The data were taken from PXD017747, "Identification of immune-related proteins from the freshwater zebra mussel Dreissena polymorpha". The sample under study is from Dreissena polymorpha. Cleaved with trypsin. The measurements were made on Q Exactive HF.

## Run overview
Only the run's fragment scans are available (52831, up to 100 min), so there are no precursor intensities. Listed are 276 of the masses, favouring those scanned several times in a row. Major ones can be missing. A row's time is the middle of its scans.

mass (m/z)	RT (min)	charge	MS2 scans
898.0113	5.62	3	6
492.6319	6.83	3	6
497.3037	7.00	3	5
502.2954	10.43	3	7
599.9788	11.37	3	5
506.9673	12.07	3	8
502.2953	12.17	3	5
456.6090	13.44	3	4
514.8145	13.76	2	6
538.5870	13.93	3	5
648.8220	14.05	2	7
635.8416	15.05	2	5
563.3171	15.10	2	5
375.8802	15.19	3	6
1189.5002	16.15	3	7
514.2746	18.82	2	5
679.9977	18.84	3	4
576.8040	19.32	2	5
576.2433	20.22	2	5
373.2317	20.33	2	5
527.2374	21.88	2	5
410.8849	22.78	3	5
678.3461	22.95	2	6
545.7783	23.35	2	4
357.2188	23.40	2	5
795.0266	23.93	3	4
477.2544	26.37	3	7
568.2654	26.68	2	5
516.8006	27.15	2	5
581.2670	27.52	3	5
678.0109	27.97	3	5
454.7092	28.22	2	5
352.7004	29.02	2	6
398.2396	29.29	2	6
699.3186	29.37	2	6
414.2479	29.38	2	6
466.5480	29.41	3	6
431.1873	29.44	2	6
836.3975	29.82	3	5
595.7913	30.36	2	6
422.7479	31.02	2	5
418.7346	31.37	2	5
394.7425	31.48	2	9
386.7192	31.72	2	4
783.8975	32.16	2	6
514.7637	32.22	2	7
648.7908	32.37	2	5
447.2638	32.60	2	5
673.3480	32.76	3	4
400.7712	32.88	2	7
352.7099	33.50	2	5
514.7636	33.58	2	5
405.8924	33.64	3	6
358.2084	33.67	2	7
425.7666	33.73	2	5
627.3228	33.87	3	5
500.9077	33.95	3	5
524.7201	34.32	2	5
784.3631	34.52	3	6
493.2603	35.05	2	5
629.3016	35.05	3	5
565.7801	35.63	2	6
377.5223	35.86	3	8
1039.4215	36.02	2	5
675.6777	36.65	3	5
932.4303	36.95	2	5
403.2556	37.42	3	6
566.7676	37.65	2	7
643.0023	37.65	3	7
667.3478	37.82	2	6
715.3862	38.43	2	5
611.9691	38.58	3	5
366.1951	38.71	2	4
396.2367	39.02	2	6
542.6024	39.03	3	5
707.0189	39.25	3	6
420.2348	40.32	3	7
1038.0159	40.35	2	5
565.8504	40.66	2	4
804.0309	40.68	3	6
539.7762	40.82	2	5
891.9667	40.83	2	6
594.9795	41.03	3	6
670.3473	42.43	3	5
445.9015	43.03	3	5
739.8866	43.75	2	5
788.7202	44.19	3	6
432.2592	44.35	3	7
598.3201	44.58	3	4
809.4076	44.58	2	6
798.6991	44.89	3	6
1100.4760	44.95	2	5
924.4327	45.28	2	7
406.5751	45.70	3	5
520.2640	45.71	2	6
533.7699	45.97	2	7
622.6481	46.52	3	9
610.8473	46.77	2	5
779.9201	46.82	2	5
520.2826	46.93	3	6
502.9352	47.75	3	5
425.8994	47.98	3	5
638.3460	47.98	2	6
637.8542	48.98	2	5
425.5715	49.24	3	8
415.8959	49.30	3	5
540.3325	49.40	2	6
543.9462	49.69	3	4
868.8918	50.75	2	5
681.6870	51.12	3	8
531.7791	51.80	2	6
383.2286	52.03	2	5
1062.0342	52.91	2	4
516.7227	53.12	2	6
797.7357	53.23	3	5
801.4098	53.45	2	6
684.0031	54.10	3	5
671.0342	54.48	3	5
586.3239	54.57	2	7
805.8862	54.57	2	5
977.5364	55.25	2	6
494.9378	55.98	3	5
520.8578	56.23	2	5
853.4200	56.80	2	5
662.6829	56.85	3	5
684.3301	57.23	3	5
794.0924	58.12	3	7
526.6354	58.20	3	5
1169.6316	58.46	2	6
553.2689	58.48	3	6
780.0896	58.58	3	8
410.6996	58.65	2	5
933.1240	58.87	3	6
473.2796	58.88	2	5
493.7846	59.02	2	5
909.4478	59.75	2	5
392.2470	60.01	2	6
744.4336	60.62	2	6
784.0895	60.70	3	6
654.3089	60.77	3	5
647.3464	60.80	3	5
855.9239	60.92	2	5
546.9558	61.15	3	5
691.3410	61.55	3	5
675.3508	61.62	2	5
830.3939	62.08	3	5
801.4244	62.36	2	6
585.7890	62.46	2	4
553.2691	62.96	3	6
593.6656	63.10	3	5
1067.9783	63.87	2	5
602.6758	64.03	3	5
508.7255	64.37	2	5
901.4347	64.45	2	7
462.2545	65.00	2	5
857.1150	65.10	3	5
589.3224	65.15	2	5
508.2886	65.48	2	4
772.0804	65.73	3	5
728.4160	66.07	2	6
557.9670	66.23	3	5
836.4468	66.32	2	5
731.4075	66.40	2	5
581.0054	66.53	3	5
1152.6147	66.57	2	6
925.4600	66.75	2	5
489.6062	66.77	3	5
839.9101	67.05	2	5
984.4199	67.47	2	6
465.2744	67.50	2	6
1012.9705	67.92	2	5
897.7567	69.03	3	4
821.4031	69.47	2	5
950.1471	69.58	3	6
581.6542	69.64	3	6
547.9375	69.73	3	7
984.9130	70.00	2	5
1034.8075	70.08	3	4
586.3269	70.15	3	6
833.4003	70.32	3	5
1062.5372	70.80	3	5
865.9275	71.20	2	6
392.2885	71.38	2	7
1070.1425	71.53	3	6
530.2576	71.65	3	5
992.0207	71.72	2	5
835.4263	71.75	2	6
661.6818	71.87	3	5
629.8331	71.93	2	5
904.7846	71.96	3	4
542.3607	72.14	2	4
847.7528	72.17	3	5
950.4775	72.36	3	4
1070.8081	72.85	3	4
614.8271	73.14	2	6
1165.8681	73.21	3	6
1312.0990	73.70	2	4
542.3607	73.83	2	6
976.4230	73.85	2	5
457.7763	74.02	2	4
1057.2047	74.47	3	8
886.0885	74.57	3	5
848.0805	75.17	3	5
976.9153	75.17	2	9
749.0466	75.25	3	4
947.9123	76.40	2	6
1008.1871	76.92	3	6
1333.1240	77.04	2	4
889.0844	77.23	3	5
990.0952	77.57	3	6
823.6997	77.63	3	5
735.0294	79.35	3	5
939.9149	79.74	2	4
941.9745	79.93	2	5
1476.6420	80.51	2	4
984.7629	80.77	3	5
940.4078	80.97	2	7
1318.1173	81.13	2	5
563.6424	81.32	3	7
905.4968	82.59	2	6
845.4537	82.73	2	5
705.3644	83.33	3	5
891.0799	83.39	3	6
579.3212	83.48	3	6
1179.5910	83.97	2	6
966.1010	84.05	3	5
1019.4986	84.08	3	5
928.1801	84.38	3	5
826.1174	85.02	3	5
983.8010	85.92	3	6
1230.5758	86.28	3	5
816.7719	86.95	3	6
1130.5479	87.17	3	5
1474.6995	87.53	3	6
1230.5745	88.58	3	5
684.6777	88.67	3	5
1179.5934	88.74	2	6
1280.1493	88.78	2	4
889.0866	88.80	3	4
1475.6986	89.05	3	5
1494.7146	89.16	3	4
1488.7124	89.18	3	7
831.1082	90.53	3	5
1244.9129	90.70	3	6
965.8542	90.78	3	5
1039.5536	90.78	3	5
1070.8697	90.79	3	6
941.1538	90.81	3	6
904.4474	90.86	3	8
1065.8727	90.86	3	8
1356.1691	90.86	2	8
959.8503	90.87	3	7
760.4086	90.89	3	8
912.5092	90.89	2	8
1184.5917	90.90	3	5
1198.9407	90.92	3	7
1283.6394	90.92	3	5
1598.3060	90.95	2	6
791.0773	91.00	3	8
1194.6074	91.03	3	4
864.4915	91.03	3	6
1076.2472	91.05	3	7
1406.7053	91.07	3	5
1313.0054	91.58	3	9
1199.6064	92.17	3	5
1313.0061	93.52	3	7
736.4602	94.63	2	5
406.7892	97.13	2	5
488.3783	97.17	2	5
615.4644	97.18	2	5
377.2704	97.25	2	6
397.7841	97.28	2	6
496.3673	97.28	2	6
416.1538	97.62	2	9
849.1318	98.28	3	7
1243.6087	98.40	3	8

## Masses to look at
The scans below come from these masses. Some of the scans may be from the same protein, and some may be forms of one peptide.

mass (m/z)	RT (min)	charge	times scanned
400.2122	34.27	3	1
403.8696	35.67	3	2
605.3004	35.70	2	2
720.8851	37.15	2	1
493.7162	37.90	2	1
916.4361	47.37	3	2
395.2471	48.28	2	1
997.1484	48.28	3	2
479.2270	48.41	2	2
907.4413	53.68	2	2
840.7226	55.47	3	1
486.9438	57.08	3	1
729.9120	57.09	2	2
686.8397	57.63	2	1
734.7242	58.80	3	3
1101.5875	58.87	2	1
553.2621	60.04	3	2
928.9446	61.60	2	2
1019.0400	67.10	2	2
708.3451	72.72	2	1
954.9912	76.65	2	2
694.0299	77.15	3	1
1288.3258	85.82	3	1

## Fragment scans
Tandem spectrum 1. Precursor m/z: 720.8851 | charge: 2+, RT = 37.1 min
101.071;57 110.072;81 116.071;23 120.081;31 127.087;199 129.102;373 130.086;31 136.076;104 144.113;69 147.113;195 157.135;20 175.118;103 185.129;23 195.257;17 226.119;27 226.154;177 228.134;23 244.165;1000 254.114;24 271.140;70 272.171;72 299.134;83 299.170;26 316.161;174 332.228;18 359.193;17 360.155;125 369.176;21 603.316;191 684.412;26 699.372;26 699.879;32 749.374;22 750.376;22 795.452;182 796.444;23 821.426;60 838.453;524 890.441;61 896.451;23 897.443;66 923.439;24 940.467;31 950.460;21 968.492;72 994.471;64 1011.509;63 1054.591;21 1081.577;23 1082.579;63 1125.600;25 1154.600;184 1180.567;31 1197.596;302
Interpreted peaks:
244.17: y2
838.45: b8
129.10: y1-H2O
1197.60: b11
147.11: y1
603.32: y5
226.15: y2-H2O
360.16: int(DPF)
1082.58: b10
821.43: b8-NH3
130.09: y1-NH3
1180.57: b11-NH3
120.08: imm F
226.12: b2-NH3
369.18: int(PVGD)
359.19: y3
Call: AK(carb)ARPVGDPFDPK
Posterior probability: 35%
Not ruled out: (carb)-AKARPVGDPFDPK - 5%; other - 60%
From: Omega-crystallin (DPMN_143512, A0A9D4GGH5), if the peptide is right

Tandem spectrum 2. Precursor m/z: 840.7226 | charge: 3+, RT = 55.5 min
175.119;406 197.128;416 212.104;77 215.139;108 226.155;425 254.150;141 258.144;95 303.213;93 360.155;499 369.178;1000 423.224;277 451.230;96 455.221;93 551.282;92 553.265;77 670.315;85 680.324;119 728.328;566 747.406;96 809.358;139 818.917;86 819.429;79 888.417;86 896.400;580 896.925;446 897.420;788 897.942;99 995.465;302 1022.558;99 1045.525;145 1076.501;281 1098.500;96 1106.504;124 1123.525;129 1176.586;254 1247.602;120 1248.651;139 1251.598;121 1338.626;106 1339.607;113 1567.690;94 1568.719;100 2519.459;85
Interpreted peaks:
369.18: b4
897.42: y16^2+ 13C
896.40: y7
728.33: b7
360.16: int(DPF)
896.93: y16^2+
226.16: a3
197.13: b2
995.47: y8
1076.50: y19^2+
423.22: y3
254.15: b3
809.36: y6
1123.53: y9
1106.50: y9-NH3
1251.60: y11
680.32: y5
1338.63: y12
258.14: y2-H2O
1567.69: y14
455.22: int(DPKN)
551.28: y4
888.42: y16-NH3^2+
553.27: y9-H2O^2+
Call: PVGDPFDPKNDSGAQVSEEQFEK
Posterior probability: 99%
Not ruled out: none in contention
From: Omega-crystallin (DPMN_143512, A0A9D4GGH5)

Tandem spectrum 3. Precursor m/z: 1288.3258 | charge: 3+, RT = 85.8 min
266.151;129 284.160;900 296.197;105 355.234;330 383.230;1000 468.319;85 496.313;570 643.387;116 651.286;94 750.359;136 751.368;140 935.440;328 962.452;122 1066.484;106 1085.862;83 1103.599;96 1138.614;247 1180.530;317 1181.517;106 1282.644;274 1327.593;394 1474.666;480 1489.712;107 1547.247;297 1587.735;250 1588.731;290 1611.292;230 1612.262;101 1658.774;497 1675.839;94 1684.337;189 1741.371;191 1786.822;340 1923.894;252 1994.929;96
Interpreted peaks:
383.23: b4
284.16: b3
496.31: b5
1658.77: y15
1474.67: y13
1327.59: y12
1786.82: y16
355.23: a4
935.44: y9
1180.53: y11
1588.73: y14 13C
1282.64: parent-NH3^3+
1923.89: y17
1587.74: y14
1138.61: b21^2+
1684.34: y30^2+
750.36: y7
266.15: b3-H2O
962.45: y17^2+
643.39: b6
1066.48: y10
296.20: int(PVV)
1994.93: y18
651.29: y6
1675.84: y30-NH3^2+
468.32: a5
Call: SPVVIFKDADLDKVVELAHQALFFNMGQVC(cam)TAGSR
Posterior probability: 90%
Not ruled out: none in contention
From: Omega-crystallin (DPMN_143512, A0A9D4GGH5)

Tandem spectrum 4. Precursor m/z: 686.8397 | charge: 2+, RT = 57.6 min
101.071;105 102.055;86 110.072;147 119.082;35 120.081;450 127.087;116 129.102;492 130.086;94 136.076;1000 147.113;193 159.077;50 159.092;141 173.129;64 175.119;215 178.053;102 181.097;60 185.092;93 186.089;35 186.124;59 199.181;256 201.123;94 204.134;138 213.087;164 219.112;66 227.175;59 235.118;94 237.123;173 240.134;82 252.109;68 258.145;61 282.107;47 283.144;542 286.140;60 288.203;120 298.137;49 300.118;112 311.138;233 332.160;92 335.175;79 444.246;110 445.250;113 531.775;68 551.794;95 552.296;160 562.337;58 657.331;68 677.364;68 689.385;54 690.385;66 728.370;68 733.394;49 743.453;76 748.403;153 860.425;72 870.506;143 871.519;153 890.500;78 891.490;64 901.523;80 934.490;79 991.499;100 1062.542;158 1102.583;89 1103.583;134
Interpreted peaks:
136.08: imm Y
283.14: a2
129.10: y1-H2O
120.08: imm F
311.14: b2
147.11: y1
1062.54: y10
748.40: y7
159.09: imm W
204.13: y2
991.50: y9
130.09: y1-NH3
934.49: y8
335.18: y3
531.78: y10^2+
677.36: y6
219.11: int(FA)
186.12: y2-H2O
562.34: y5
Call: YFAGWADKVMGK
Posterior probability: 99%
Not ruled out: none in contention
From: Omega-crystallin (DPMN_143512, A0A9D4GGH5)

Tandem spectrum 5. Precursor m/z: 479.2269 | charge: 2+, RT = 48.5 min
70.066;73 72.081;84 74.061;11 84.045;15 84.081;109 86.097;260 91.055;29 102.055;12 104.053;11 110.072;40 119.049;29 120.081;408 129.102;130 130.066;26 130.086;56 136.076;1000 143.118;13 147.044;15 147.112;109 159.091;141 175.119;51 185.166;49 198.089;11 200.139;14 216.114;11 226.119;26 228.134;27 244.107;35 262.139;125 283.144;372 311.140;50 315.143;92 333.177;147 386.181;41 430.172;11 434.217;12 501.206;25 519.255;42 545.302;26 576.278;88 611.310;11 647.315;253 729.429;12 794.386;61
Compared with scan 4, this peptide measures about 415.23 Da lighter. Shared peaks include scan 4's b2 and y1. Shifted by that mass: that scan's y6 to 262.14 (y2 here), y7 to 333.18 (y3 here), y8 to 519.26 (y4 here), y9 to 576.28 (y5 here), y10 to 647.32 (y6 here).
Interpreted peaks:
136.08: imm Y
120.08: imm F
283.14: a2
647.32: y6
333.18: y3
159.09: imm W
129.10: y1-H2O
262.14: y2
147.11: y1
84.08: imm K-NH3
315.14: int(AGW)
576.28: y5
794.39: y7
130.09: y1-NH3
311.14: b2
519.26: y4
386.18: int(AGWA)
244.11: int(GW)
430.17: int(GWAD)
216.11: int(GW-CO)
Call: YFAGWADK
Posterior probability: 99%
Not ruled out: none in contention
From: Omega-crystallin (DPMN_143512, A0A9D4GGH5)

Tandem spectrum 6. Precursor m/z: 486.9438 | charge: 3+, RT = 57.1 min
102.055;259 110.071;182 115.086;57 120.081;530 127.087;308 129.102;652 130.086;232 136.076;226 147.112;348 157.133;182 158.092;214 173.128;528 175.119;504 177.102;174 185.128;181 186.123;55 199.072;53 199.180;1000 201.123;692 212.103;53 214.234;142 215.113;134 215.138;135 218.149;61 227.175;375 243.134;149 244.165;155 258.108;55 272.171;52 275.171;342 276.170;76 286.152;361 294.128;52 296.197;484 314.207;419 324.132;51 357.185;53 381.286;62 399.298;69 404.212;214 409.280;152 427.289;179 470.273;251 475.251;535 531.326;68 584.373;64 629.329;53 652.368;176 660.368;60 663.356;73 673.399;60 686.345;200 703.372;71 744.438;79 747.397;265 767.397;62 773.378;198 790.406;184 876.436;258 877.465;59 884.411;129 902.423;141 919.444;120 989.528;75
Interpreted peaks:
199.18: a2
201.12: y2-NH3
129.10: y1-H2O
475.25: y5
296.20: b3-H2O
314.21: b3
227.18: b2
147.11: y1
275.17: y3
102.06: imm E
130.09: y1-NH3
404.21: y4
686.35: y7-NH3
773.38: y8-NH3
790.41: y8
427.29: b4
409.28: b4-H2O
243.13: int(IE)
902.42: y9-NH3
215.14: int(IE-CO)
919.44: y9
703.37: y7
399.30: a4
218.15: y2
258.11: int(AEG)
629.33: y6-NH3
Call: ILSLIESGK(carb)AEGAK
Posterior probability: 90%
Not ruled out: none in contention
From: Omega-crystallin (DPMN_143512, A0A9D4GGH5)

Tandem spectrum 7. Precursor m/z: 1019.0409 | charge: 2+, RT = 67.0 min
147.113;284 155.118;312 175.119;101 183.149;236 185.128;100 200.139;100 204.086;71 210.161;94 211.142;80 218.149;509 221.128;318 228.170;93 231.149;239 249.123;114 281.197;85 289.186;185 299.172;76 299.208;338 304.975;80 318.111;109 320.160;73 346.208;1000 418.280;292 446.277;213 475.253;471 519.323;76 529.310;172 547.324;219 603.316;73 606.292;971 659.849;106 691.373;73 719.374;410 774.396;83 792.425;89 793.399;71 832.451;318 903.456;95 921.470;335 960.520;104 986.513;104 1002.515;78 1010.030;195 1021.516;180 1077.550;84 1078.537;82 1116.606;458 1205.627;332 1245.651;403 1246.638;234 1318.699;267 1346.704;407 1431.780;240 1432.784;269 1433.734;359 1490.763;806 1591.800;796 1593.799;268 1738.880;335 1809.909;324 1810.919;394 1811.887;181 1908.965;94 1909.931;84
Interpreted peaks:
346.21: y4
606.29: y6
1490.76: y15
1591.80: y16
218.15: y2
475.25: y5
1116.61: y11
719.37: y7
1346.70: y13
1245.65: y12
1810.92: y18 13C
1433.73: y14
299.21: b3
921.47: b9
1738.88: y17
1205.63: b12
1809.91: y18
221.13: int(FT-CO)
832.45: y8
418.28: a4
147.11: y1
1432.78: b14 13C
1318.70: b13
1431.78: b14
547.32: b5
446.28: b4
1010.03: parent-H2O^2+
289.19: y3
529.31: b5-H2O
249.12: int(FT)
318.11: int(MEG)
659.85: b13^2+
960.52: y9
200.14: y2-H2O
903.46: b9-H2O
210.16: b2-H2O
1908.97: y19
228.17: b2
792.43: b8
281.20: b3-H2O
1077.55: b11
211.14: b2-NH3
1002.52: b10-H2O
299.17: int(GQL)
691.37: b7
603.32: b12^2+
320.16: int(AFT)
Call: KVAFTGSTEVGQLIMEGAAK
Posterior probability: 99%
Not ruled out: none in contention
From: Omega-crystallin (DPMN_143512, A0A9D4GGH5)

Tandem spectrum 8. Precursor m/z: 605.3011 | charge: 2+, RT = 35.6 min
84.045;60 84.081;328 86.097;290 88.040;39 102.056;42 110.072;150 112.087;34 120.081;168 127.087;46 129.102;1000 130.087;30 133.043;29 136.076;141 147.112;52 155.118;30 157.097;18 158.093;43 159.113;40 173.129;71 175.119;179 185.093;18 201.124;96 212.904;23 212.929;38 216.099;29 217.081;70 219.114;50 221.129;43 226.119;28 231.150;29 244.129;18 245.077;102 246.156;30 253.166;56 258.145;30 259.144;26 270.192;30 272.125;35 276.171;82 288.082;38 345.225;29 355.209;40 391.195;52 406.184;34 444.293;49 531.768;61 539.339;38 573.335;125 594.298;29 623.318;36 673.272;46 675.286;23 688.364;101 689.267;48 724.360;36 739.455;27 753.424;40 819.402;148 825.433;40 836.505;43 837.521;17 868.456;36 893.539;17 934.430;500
Interpreted peaks:
934.43: y8
84.08: imm K-NH3
175.12: y1
120.08: imm F
819.40: y7
573.34: y5
688.36: y6
276.17: b2
531.77: y9^2+
84.05: imm E-H2O
391.20: b3
444.29: y4
158.09: y1-NH3
102.06: imm E
88.04: imm D
112.09: imm R-NH3
246.16: y2
345.23: y3
259.14: b2-NH3
Call: FKDMDEVVAR
Posterior probability: 99%
Not ruled out: none in contention
From: a variant or close relative of Omega-crystallin (DPMN_143512, A0A9D4GGH5)

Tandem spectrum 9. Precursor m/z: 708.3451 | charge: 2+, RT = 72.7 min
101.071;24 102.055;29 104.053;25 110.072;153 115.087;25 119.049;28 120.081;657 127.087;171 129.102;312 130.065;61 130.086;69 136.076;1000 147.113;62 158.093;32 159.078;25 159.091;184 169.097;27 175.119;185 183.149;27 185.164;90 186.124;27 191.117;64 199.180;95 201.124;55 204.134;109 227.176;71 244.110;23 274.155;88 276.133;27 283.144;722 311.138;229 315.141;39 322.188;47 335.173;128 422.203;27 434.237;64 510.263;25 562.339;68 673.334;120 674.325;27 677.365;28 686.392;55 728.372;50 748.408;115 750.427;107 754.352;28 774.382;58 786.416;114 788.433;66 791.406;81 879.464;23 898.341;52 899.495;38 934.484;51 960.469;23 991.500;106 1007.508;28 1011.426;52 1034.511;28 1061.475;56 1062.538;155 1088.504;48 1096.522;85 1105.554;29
Interpreted peaks: -
Call: none found

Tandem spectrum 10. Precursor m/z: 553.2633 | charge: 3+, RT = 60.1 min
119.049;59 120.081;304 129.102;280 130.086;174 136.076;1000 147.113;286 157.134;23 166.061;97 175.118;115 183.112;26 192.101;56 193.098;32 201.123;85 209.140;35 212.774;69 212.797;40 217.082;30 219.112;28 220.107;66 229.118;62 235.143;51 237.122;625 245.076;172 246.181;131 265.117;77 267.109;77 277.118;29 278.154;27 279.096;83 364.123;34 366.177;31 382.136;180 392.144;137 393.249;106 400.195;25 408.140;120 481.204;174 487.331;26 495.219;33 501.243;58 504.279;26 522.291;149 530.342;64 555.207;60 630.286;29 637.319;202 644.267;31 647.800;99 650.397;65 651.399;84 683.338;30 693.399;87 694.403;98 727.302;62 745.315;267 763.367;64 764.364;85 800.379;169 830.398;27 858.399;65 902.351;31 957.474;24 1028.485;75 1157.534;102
Interpreted peaks:
136.08: imm Y
237.12: a2
120.08: imm F
147.11: y1
129.10: y1-H2O
745.32: b6
637.32: y5
382.14: int(HED)
481.20: int(VHED)
130.09: y1-NH3
245.08: int(ED)
800.38: y6
522.29: y4
392.14: int(DEF)
246.18: y2
408.14: int(YDE)
393.25: y3
1157.53: y9
647.80: y10^2+
201.12: int(DI-CO)
279.10: int(YD)
265.12: b2
267.11: int(HE)
1028.49: y8
858.40: b7
727.30: b6-H2O
229.12: int(DI)
555.21: int(YDEF)
501.24: b4
364.12: int(HED-H2O)
495.22: int(HEDI)
366.18: int(VHE)
217.08: int(ED-CO)
277.12: int(EF)
630.29: b5
830.40: a7
504.28: y4-H2O
400.20: int(YVH)
Call: TYVHEDIYDEFVK
Posterior probability: 99%
Not ruled out: none in contention
From: Omega-crystallin (DPMN_143512, A0A9D4GGH5)

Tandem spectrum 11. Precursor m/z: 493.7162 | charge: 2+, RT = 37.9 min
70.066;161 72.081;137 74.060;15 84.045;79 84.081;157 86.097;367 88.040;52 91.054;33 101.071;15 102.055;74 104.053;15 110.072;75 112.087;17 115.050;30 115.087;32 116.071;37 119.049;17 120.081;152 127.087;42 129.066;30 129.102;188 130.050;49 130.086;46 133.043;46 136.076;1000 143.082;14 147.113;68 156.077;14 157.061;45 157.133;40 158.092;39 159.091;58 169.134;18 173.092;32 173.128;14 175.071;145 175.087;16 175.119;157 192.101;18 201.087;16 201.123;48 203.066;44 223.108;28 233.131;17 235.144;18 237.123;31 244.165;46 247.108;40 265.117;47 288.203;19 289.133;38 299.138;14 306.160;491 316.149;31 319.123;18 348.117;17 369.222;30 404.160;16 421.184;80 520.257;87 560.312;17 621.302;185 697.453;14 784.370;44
Interpreted peaks:
136.08: imm Y
306.16: y2
621.30: y5
175.12: y1
175.07: a2
72.08: imm V
520.26: y4
421.18: y3
88.04: a1
201.12: int(TV)
265.12: int(YT)
203.07: b2
784.37: y6
247.11: int(YT-H2O)
158.09: y1-NH3
289.13: y2-NH3
237.12: int(YT-CO)
316.15: int(TVD)
348.12: b3-H2O
112.09: imm R-NH3
404.16: y3-NH3
74.06: imm T
104.05: imm M
173.13: int(TV-CO)
Call: DSYTVDMR
Posterior probability: 99%
Not ruled out: none in contention
From: Omega-crystallin (DPMN_143512, A0A9D4GGH5)

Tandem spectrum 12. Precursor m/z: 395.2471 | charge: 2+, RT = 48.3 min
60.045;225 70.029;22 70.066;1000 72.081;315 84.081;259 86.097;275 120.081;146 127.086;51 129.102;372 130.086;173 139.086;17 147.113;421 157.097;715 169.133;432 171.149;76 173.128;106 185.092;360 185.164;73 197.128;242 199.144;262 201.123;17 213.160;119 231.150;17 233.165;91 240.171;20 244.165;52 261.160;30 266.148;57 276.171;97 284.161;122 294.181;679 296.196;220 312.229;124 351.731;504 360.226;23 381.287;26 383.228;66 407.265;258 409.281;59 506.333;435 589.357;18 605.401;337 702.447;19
Interpreted peaks:
70.07: imm P
157.10: a2
294.18: y2
351.73: y6^2+
506.33: y4
169.13: int(PV-CO)
147.11: y1
129.10: y1-H2O
185.09: b2
605.40: y5
72.08: imm V
86.10: imm L/I
199.14: int(VV)
84.08: imm K-NH3
407.27: y3
197.13: int(PV)
60.05: a1
296.20: int(PVV)
130.09: y1-NH3
120.08: imm F
312.23: int(VVI)
284.16: b3
213.16: int(VI)
276.17: y2-H2O
233.17: int(IF-CO)
171.15: int(VV-CO)
185.16: int(VI-CO)
383.23: b4
409.28: int(PVVI)
266.15: b3-H2O
261.16: int(IF)
360.23: int(VIF)
Call: SPVVIFK
Posterior probability: 99%
Not ruled out: none in contention
From: Omega-crystallin (DPMN_143512, A0A9D4GGH5)

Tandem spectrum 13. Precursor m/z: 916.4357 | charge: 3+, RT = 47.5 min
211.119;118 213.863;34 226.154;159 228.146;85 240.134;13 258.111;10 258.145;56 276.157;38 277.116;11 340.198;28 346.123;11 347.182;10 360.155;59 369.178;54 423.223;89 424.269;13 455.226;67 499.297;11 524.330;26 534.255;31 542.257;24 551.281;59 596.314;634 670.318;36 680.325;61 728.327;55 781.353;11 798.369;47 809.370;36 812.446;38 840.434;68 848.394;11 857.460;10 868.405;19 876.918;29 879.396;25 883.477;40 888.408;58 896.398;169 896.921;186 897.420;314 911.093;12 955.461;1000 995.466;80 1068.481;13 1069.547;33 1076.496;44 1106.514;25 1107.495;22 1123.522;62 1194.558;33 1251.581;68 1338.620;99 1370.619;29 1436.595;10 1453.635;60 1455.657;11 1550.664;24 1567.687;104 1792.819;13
Relative to scan 2, this peptide measures about 227.14 Da heavier. The peaks in common include scan 2's y7, y8, y9, y11, y12, y14, y16^2+ and y19^2+. Shifted by that mass: that scan's b2 to 424.27 (b4 here), b4 to 596.31 (b6 here), b7 to 955.46 (b9 here).
Interpreted peaks:
955.46: b9
596.31: b6
897.42: y16^2+ 13C
896.92: y16^2+
896.40: y7
226.15: int(PK)
211.12: b2-NH3
1567.69: y14
1338.62: y12
423.22: y3
228.15: b2
995.47: y8
840.43: b8
1251.58: y11
455.23: int(DPKN)
1123.52: y9
680.33: y5
1453.64: y13
360.16: int(DPF)
551.28: y4
888.41: y16-NH3^2+
258.15: y2-H2O
369.18: int(PVGD)
1076.50: y19^2+
276.16: y2
809.37: y6
1194.56: y10
534.26: y4-NH3
876.92: b17^2+
340.20: int(PKN)
542.26: int(PKNDS)
1550.66: y14-NH3
868.41: b17-NH3^2+
424.27: b4
1792.82: y16
277.12: int(FE)
848.39: y15^2+
346.12: int(SEE)
347.18: b7^2+
Call: ARPVGDPFDPKNDSGAQVSEEQFEK
Posterior probability: 99%
Not ruled out: none in contention
From: Omega-crystallin (DPMN_143512, A0A9D4GGH5)

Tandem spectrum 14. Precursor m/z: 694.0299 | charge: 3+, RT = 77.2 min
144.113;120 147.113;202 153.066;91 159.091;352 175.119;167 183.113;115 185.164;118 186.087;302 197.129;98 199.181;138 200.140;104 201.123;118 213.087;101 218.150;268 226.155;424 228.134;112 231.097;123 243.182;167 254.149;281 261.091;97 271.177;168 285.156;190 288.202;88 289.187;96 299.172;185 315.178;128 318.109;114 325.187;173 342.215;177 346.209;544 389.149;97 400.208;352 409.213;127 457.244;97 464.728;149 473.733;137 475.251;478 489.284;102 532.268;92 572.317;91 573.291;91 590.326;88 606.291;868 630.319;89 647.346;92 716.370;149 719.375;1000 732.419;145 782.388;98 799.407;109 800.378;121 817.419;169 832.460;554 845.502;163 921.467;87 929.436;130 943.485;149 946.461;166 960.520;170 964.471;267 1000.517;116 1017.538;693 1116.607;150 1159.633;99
Compared with scan 7, the neutral mass is about 43.00 Da heavier. Recurring here: scan 7's y3, y4, y5, y6, y7, y8, y9 and y11. Shifted by that mass: scan 7's b2 to 271.18, b3 to 342.22, b4 to 489.28, b5 to 590.33, b9 to 964.47.
Interpreted peaks:
719.38: y7
606.29: y6
1017.54: y10
832.46: y8
346.21: y4
475.25: y5
186.09: int(GQ)
254.15: b2-NH3
218.15: y2
964.47: b9
147.11: y1
285.16: int(VGQ)
299.17: int(GQL)
342.22: b3
325.19: b3-NH3
960.52: y9
817.42: b8-H2O
271.18: b2
243.18: a2
946.46: b9-H2O
1116.61: y11
943.49: y9-NH3
716.37: b7-H2O
473.73: b9-H2O^2+
409.21: b8-H2O^2+
231.10: int(TE)
144.11: a1
201.12: y2-NH3
1000.52: y10-NH3
318.11: int(MEG)
200.14: y2-H2O
489.28: b4
213.09: int(TE-H2O)
261.09: int(ME)
457.24: y5-H2O
389.15: int(MEGA)
289.19: y3
647.35: b6
572.32: b5-H2O
630.32: b6-NH3
590.33: b5
Call: (carb)-KVAFTGSTEVGQLIMEGAAK
Posterior probability: 70%
Not ruled out: K(carb)VAFTGSTEVGQLIMEGAAK - 15%
From: Omega-crystallin (DPMN_143512, A0A9D4GGH5)

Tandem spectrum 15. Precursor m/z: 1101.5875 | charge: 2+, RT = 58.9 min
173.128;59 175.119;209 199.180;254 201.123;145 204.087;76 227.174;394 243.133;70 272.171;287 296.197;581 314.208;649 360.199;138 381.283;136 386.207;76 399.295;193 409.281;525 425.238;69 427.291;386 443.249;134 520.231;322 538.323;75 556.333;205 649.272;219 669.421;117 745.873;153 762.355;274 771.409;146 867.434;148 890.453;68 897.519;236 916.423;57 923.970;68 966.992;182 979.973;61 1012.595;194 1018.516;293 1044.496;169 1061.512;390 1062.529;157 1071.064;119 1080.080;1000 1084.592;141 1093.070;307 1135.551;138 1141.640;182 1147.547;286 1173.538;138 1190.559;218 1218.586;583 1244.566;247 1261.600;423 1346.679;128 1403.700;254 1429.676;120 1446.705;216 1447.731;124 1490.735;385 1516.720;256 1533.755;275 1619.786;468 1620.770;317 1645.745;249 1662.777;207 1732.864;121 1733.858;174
Against scan 6, the neutral mass is about 743.35 Da heavier. The peaks in common include that scan's b2, b3 and b4. Moved by the same mass: that scan's y7 to 1446.71 (y14 here), y8 to 1533.76 (y15 here), y9 to 1662.78 (y16 here).
Interpreted peaks:
314.21: b3
296.20: b3-H2O
409.28: b4-H2O
1261.60: y12
227.17: b2
1061.51: y10
427.29: b4
520.23: y5
1093.07: parent-NH3^2+
1533.76: y15
762.36: y7
1516.72: y15-NH3
199.18: a2
1645.75: y16-NH3
1244.57: y12-NH3
649.27: y6
1190.56: y11
1446.71: y14
175.12: y1
1662.78: y16
1012.60: b10
399.30: a4
1141.64: b11
1044.50: y10-NH3
201.12: int(LS)
1173.54: y11-NH3
360.20: y4
443.25: int(SLIE)
1429.68: y14-NH3
669.42: b6
243.13: int(IE)
979.97: y19-NH3^2+
173.13: int(LS-CO)
916.42: y8-NH3
Call: ILSLIESGKAEGAK(carb)LEC(cam)GGAR
Posterior probability: 75%
Not ruled out: other - 25%
From: Omega-crystallin (DPMN_143512, A0A9D4GGH5), if the peptide is right

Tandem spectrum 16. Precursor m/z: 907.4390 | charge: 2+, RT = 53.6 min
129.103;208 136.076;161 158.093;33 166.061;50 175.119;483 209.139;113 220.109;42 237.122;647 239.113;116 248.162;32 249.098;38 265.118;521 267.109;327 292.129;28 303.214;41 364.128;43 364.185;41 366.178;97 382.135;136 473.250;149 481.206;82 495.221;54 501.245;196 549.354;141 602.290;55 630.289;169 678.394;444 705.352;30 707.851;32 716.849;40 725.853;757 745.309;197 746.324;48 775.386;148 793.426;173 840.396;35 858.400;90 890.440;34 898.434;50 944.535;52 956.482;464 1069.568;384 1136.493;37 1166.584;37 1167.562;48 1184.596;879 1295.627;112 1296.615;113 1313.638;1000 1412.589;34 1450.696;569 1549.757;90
Against scan 10, this peptide measures about 156.10 Da heavier. The peaks in common include that scan's b2, b4, b5, b6 and b7. Moved by the same mass: scan 10's y1 to 303.21 (y2 here), y3 to 549.35 (y4 here), y4 to 678.39 (y5 here), y5 to 793.43 (y6 here), y6 to 956.48 (y7 here).
Interpreted peaks:
1313.64: y10
1184.60: y9
725.85: y11^2+
237.12: a2
1450.70: y11
265.12: b2
175.12: y1
956.48: y7
678.39: y5
1069.57: y8
267.11: int(HE)
745.31: b6
501.25: b4
793.43: y6
630.29: b5
136.08: imm Y
473.25: a4
775.39: y12^2+
549.35: y4
382.14: int(HED)
239.11: int(HE-CO)
1296.62: y10-NH3
1295.63: y10-H2O
366.18: int(VHE)
1549.76: y12
858.40: b7
481.21: int(VHED)
602.29: a5
495.22: int(HEDI)
898.43: parent-H2O^2+
1167.56: y9-NH3
364.13: int(HED-H2O)
364.19: b3
303.21: y2
716.85: y11-H2O^2+
249.10: int(HE-H2O)
1136.49: b9
1166.58: y9-H2O
840.40: b7-H2O
1412.59: b11
158.09: y1-NH3
Call: TYVHEDIYDEFVKR
Posterior probability: 99%
Not ruled out: none in contention
From: Omega-crystallin (DPMN_143512, A0A9D4GGH5)

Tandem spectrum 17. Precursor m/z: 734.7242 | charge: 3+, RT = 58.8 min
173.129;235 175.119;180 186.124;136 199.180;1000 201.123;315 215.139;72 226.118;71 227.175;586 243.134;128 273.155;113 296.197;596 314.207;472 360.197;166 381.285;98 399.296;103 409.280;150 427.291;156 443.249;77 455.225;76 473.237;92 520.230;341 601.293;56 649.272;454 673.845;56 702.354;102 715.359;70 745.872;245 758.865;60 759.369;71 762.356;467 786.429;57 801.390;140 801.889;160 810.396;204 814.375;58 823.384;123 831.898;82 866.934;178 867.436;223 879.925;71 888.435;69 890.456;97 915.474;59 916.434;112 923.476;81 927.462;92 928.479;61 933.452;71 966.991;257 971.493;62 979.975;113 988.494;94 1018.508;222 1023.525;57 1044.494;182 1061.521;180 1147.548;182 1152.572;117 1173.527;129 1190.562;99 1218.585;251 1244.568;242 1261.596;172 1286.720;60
Interpreted peaks: -
Call: unassigned

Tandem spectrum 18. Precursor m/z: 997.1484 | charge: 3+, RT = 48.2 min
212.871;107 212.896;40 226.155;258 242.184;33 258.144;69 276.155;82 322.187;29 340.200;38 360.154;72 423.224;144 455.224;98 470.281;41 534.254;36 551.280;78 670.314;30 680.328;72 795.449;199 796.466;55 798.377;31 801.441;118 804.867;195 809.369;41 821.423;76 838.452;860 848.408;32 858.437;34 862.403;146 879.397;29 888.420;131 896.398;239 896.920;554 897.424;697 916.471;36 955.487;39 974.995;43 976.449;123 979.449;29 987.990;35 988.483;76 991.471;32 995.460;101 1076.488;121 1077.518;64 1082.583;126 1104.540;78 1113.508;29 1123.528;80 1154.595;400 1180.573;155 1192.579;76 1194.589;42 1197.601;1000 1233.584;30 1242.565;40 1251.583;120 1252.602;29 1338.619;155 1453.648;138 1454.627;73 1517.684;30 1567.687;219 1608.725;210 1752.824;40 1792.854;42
Relative to scan 13, the neutral mass is about 242.14 Da heavier. The peaks in common include that scan's y9, y11, y12, y13, y14, y16, y16^2+ and y19^2+. Shifted by that mass: that scan's b2 to 470.28 (b4 here), b6 to 838.45 (b8 here), b8 to 1082.58 (b10 here), b9 to 1197.60 (b11 here).
Interpreted peaks:
1197.60: b11
838.45: b8
897.42: y16^2+ 13C
896.92: y16^2+
226.16: int(PK)
896.40: y7
1567.69: y14
1180.57: b11-NH3
1338.62: y12
423.22: y3
1453.65: y13
888.42: y16-NH3^2+
1082.58: b10
1076.49: y19^2+
1251.58: y11
995.46: y8
455.22: int(DPKN)
276.16: y2
1123.53: y9
551.28: y4
821.42: b8-NH3
360.15: int(DPF)
680.33: y5
258.14: y2-H2O
1792.85: y16
470.28: b4
809.37: y6
340.20: int(PKN)
534.25: y4-NH3
991.47: parent-NH3^3+
1233.58: y11-H2O
Call: AK(carb)ARPVGDPFDPKNDSGAQVSEEQFEK
Posterior probability: 80%
Not ruled out: (carb)-AKARPVGDPFDPKNDSGAQVSEEQFEK - 10%
From: Omega-crystallin (DPMN_143512, A0A9D4GGH5)

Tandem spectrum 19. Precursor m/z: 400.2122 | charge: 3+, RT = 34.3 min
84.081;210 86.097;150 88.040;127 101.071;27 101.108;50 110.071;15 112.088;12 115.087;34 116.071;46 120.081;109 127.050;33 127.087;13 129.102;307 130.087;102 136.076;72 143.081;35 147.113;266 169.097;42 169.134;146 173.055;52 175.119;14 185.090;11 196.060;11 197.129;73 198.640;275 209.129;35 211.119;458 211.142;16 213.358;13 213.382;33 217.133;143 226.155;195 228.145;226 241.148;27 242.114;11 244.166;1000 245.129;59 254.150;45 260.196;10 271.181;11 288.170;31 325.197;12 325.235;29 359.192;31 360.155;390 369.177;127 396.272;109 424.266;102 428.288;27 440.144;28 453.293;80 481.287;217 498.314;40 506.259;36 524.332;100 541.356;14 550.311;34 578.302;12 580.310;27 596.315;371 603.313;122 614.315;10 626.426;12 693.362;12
Compared with scan 13, this peptide measures about 1548.67 Da lighter. The peaks in common include scan 13's b2, b4 and b6.
Interpreted peaks:
244.17: y2
211.12: b2-NH3
360.16: int(DPF)
596.32: b6
129.10: y1-H2O
147.11: y1
228.15: b2
481.29: b5
84.08: imm K-NH3
226.16: y2-H2O
169.13: int(PV-CO)
217.13: int(PF-CO)
369.18: int(PVGD)
88.04: imm D
603.31: y5
120.08: imm F
396.27: a4
130.09: y1-NH3
424.27: b4
453.29: a5
197.13: int(PV)
245.13: int(PF)
173.06: int(GD)
101.11: imm K
254.15: int(PVG)
506.26: y4
359.19: y3
241.15: b5^2+
578.30: b6-H2O
325.20: b3
693.36: b7
112.09: imm R-NH3
Call: ARPVGDPFDPK
Posterior probability: 99%
Not ruled out: none in contention
From: Omega-crystallin (DPMN_143512, A0A9D4GGH5)

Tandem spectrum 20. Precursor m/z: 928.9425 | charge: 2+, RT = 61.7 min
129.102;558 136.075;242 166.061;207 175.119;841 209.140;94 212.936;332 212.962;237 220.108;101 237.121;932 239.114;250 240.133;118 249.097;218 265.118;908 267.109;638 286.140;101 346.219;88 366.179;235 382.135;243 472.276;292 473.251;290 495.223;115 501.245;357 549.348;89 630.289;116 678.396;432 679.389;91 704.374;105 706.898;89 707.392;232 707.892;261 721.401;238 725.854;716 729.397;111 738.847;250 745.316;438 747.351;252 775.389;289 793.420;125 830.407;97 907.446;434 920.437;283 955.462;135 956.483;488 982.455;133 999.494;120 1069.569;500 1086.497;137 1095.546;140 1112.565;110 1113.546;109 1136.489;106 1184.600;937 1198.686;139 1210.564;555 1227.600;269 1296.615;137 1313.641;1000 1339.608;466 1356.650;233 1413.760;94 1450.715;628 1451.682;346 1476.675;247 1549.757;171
Relative to scan 16, this peptide measures about 43.01 Da heavier. Shared peaks include scan 16's b2, b4, b5, b6, b9 and y1. Shifted by that mass: scan 16's y2 to 346.22, y5 to 721.40, y7 to 999.49, y8 to 1112.57, y9 to 1227.60.
Interpreted peaks:
237.12: a2
265.12: b2
175.12: y1
1210.56: y9-NH3
1339.61: y10-NH3
745.32: b6
501.25: b4
473.25: a4
920.44: parent-NH3^2+
1227.60: y9
747.35: y11^2+
738.85: y11-NH3^2+
1476.68: y11-NH3
382.14: int(HED)
136.08: imm Y
721.40: y5
366.18: int(VHE)
1356.65: y10
1095.55: y8-NH3
982.46: y7-NH3
999.49: y7
630.29: b5
495.22: int(HEDI)
1112.57: y8
1136.49: b9
704.37: y5-NH3
346.22: y2
Call: TYVHEDIYDEFVK(carb)R
Posterior probability: 55%
Not ruled out: (carb)-TYVHEDIYDEFVKR - 10%; other - 35%
From: Omega-crystallin (DPMN_143512, A0A9D4GGH5), if the peptide is right

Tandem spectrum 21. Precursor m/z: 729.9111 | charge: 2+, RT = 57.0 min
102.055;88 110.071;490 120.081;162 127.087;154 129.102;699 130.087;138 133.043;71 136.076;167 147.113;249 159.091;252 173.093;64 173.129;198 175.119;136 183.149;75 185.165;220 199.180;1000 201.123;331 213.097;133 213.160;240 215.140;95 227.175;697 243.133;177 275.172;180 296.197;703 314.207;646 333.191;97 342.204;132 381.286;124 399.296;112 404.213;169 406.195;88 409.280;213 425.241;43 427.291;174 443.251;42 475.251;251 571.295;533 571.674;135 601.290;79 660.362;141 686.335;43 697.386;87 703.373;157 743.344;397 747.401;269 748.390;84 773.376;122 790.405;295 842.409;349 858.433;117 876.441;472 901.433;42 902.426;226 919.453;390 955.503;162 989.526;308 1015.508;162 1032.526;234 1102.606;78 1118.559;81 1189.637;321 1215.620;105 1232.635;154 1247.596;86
Same neutral mass as scan 6, in a different charge state and at about the same time. The peaks in common include scan 6's b4, y1, y3, y4, y5, y7, y8 and y9.
Interpreted peaks:
199.18: a2
296.20: b3-H2O
129.10: y1-H2O
227.18: b2
314.21: b3
919.45: y9
201.12: y2-NH3
790.41: y8
475.25: y5
147.11: y1
1032.53: y10
902.43: y9-NH3
409.28: b4-H2O
275.17: y3
243.13: int(IE)
427.29: b4
404.21: y4
1015.51: y10-NH3
703.37: y7
130.09: y1-NH3
773.38: y8-NH3
399.30: a4
1215.62: y12-NH3
215.14: int(IE-CO)
102.06: imm E
901.43: y9-H2O
443.25: int(SLIE)
Call: ILSLIESGK(carb)AEGAK
Posterior probability: 90%
Not ruled out: none in contention
From: Omega-crystallin (DPMN_143512, A0A9D4GGH5)

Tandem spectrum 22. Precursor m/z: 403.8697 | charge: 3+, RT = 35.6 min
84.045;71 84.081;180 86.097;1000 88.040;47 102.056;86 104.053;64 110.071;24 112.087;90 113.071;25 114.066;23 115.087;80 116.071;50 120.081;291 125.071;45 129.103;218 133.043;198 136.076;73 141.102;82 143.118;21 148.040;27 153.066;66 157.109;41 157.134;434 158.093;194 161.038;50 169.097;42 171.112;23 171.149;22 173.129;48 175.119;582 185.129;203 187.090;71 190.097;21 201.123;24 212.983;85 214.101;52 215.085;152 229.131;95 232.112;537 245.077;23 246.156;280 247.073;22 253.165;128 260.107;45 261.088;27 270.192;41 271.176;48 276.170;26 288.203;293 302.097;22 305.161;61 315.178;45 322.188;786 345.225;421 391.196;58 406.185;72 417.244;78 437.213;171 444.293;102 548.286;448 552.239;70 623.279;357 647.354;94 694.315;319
The same neutral mass as scan 8, in a different charge state and at about the same time. Recurring here: that scan's b2, b3, y1, y2, y3 and y4.
Interpreted peaks:
175.12: y1
345.23: y3
120.08: imm F
246.16: y2
158.09: y1-NH3
84.08: imm K-NH3
444.29: y4
229.13: y2-NH3
112.09: imm R-NH3
102.06: imm E
84.05: imm E-H2O
104.05: imm M
391.20: b3
88.04: imm D
157.11: y1-H2O
276.17: b2
Call: FKDMDEVVAR
Posterior probability: 99%
Not ruled out: none in contention
From: a variant or close relative of Omega-crystallin (DPMN_143512, A0A9D4GGH5)

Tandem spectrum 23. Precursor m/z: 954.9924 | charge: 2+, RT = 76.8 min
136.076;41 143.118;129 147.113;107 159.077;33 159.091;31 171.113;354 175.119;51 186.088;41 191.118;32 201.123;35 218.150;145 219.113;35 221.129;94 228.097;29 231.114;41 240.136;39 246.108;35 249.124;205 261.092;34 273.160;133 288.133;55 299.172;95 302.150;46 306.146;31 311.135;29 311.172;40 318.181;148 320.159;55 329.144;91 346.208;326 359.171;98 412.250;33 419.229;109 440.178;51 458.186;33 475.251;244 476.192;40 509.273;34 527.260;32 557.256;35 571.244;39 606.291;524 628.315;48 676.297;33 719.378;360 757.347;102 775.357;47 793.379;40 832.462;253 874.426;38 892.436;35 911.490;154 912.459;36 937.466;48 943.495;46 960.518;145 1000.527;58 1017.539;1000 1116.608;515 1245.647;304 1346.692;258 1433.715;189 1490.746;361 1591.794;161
Compared with scan 7, this peptide measures about 128.10 Da lighter. The peaks in common include that scan's y7, y8, y9, y11, y12, y13, y15 and y16. Moved by the same mass: that scan's b3 to 171.11 (b2 here), b4 to 318.18 (b3 here), b5 to 419.23 (b4 here), b9 to 793.38 (b8 here).
Interpreted peaks:
1017.54: y10
606.29: y6
1116.61: y11
1490.75: y15
719.38: y7
171.11: b2
346.21: y4
1245.65: y12
1346.69: y13
832.46: y8
475.25: y5
249.12: int(FT)
1591.79: y16
318.18: b3
218.15: y2
960.52: y9
143.12: a2
419.23: b4
147.11: y1
299.17: int(GQL)
221.13: int(FT-CO)
329.14: int(EGAA)
288.13: int(FTG-H2O)
320.16: int(AFT)
775.36: b8-H2O
302.15: int(AFT-H2O)
943.50: y9-NH3
231.11: int(FT-H2O)
186.09: int(GQ)
793.38: b8
874.43: b9-H2O
219.11: int(AF)
246.11: int(TGS)
892.44: b9
201.12: y2-NH3
261.09: int(ME)
509.27: y10^2+
159.08: int(TG)
191.12: int(AF-CO)
306.15: int(FTG)
228.10: int(TGS-H2O)
Call: VAFTGSTEVGQLIMEGAAK
Posterior probability: 99%
Not ruled out: none in contention
From: Omega-crystallin (DPMN_143512, A0A9D4GGH5)

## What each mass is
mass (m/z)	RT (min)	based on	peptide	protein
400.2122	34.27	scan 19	ARPVGDPFDPK	Omega-crystallin (A0A9D4GGH5)
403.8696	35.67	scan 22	FKDMDEVVAR	a variant or close relative of Omega-crystallin (A0A9D4GGH5)
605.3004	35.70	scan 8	FKDMDEVVAR	a variant or close relative of Omega-crystallin (A0A9D4GGH5)
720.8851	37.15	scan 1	AK(carb)ARPVGDPFDPK (only a guess)	Omega-crystallin (A0A9D4GGH5), if the peptide is right
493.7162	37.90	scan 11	DSYTVDMR	Omega-crystallin (A0A9D4GGH5)
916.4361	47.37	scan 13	ARPVGDPFDPKNDSGAQVSEEQFEK	Omega-crystallin (A0A9D4GGH5)
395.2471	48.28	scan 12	SPVVIFK	Omega-crystallin (A0A9D4GGH5)
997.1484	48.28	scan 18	AK(carb)ARPVGDPFDPKNDSGAQVSEEQFEK (site uncertain)	Omega-crystallin (A0A9D4GGH5)
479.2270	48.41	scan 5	YFAGWADK	Omega-crystallin (A0A9D4GGH5)
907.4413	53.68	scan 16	TYVHEDIYDEFVKR	Omega-crystallin (A0A9D4GGH5)
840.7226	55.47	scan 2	PVGDPFDPKNDSGAQVSEEQFEK	Omega-crystallin (A0A9D4GGH5)
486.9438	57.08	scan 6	ILSLIESGK(carb)AEGAK	Omega-crystallin (A0A9D4GGH5)
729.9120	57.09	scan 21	ILSLIESGK(carb)AEGAK	Omega-crystallin (A0A9D4GGH5)
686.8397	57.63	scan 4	YFAGWADKVMGK	Omega-crystallin (A0A9D4GGH5)
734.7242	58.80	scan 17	not assigned	-
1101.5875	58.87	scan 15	ILSLIESGKAEGAK(carb)LEC(cam)GGAR (uncertain)	Omega-crystallin (A0A9D4GGH5), if the peptide is right
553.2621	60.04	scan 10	TYVHEDIYDEFVK	Omega-crystallin (A0A9D4GGH5)
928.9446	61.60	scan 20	TYVHEDIYDEFVK(carb)R (uncertain)	Omega-crystallin (A0A9D4GGH5), if the peptide is right
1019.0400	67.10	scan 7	KVAFTGSTEVGQLIMEGAAK	Omega-crystallin (A0A9D4GGH5)
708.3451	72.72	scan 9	not assigned	-
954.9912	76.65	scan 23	VAFTGSTEVGQLIMEGAAK	Omega-crystallin (A0A9D4GGH5)
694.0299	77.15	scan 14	(carb)-KVAFTGSTEVGQLIMEGAAK (site uncertain)	Omega-crystallin (A0A9D4GGH5)
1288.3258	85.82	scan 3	SPVVIFKDADLDKVVELAHQALFFNMGQVC(cam)TAGSR	Omega-crystallin (A0A9D4GGH5)

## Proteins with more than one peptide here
- Scans 2, 3, 4, 5, 6, 7, 8, 10, 11, 12, 13, 14, 16, 18, 19, 21, 22 and 23: 15 peptides of Omega-crystallin (DPMN_143512, A0A9D4GGH5) or of its close relatives. Scans 1, 15 and 20 may belong here too.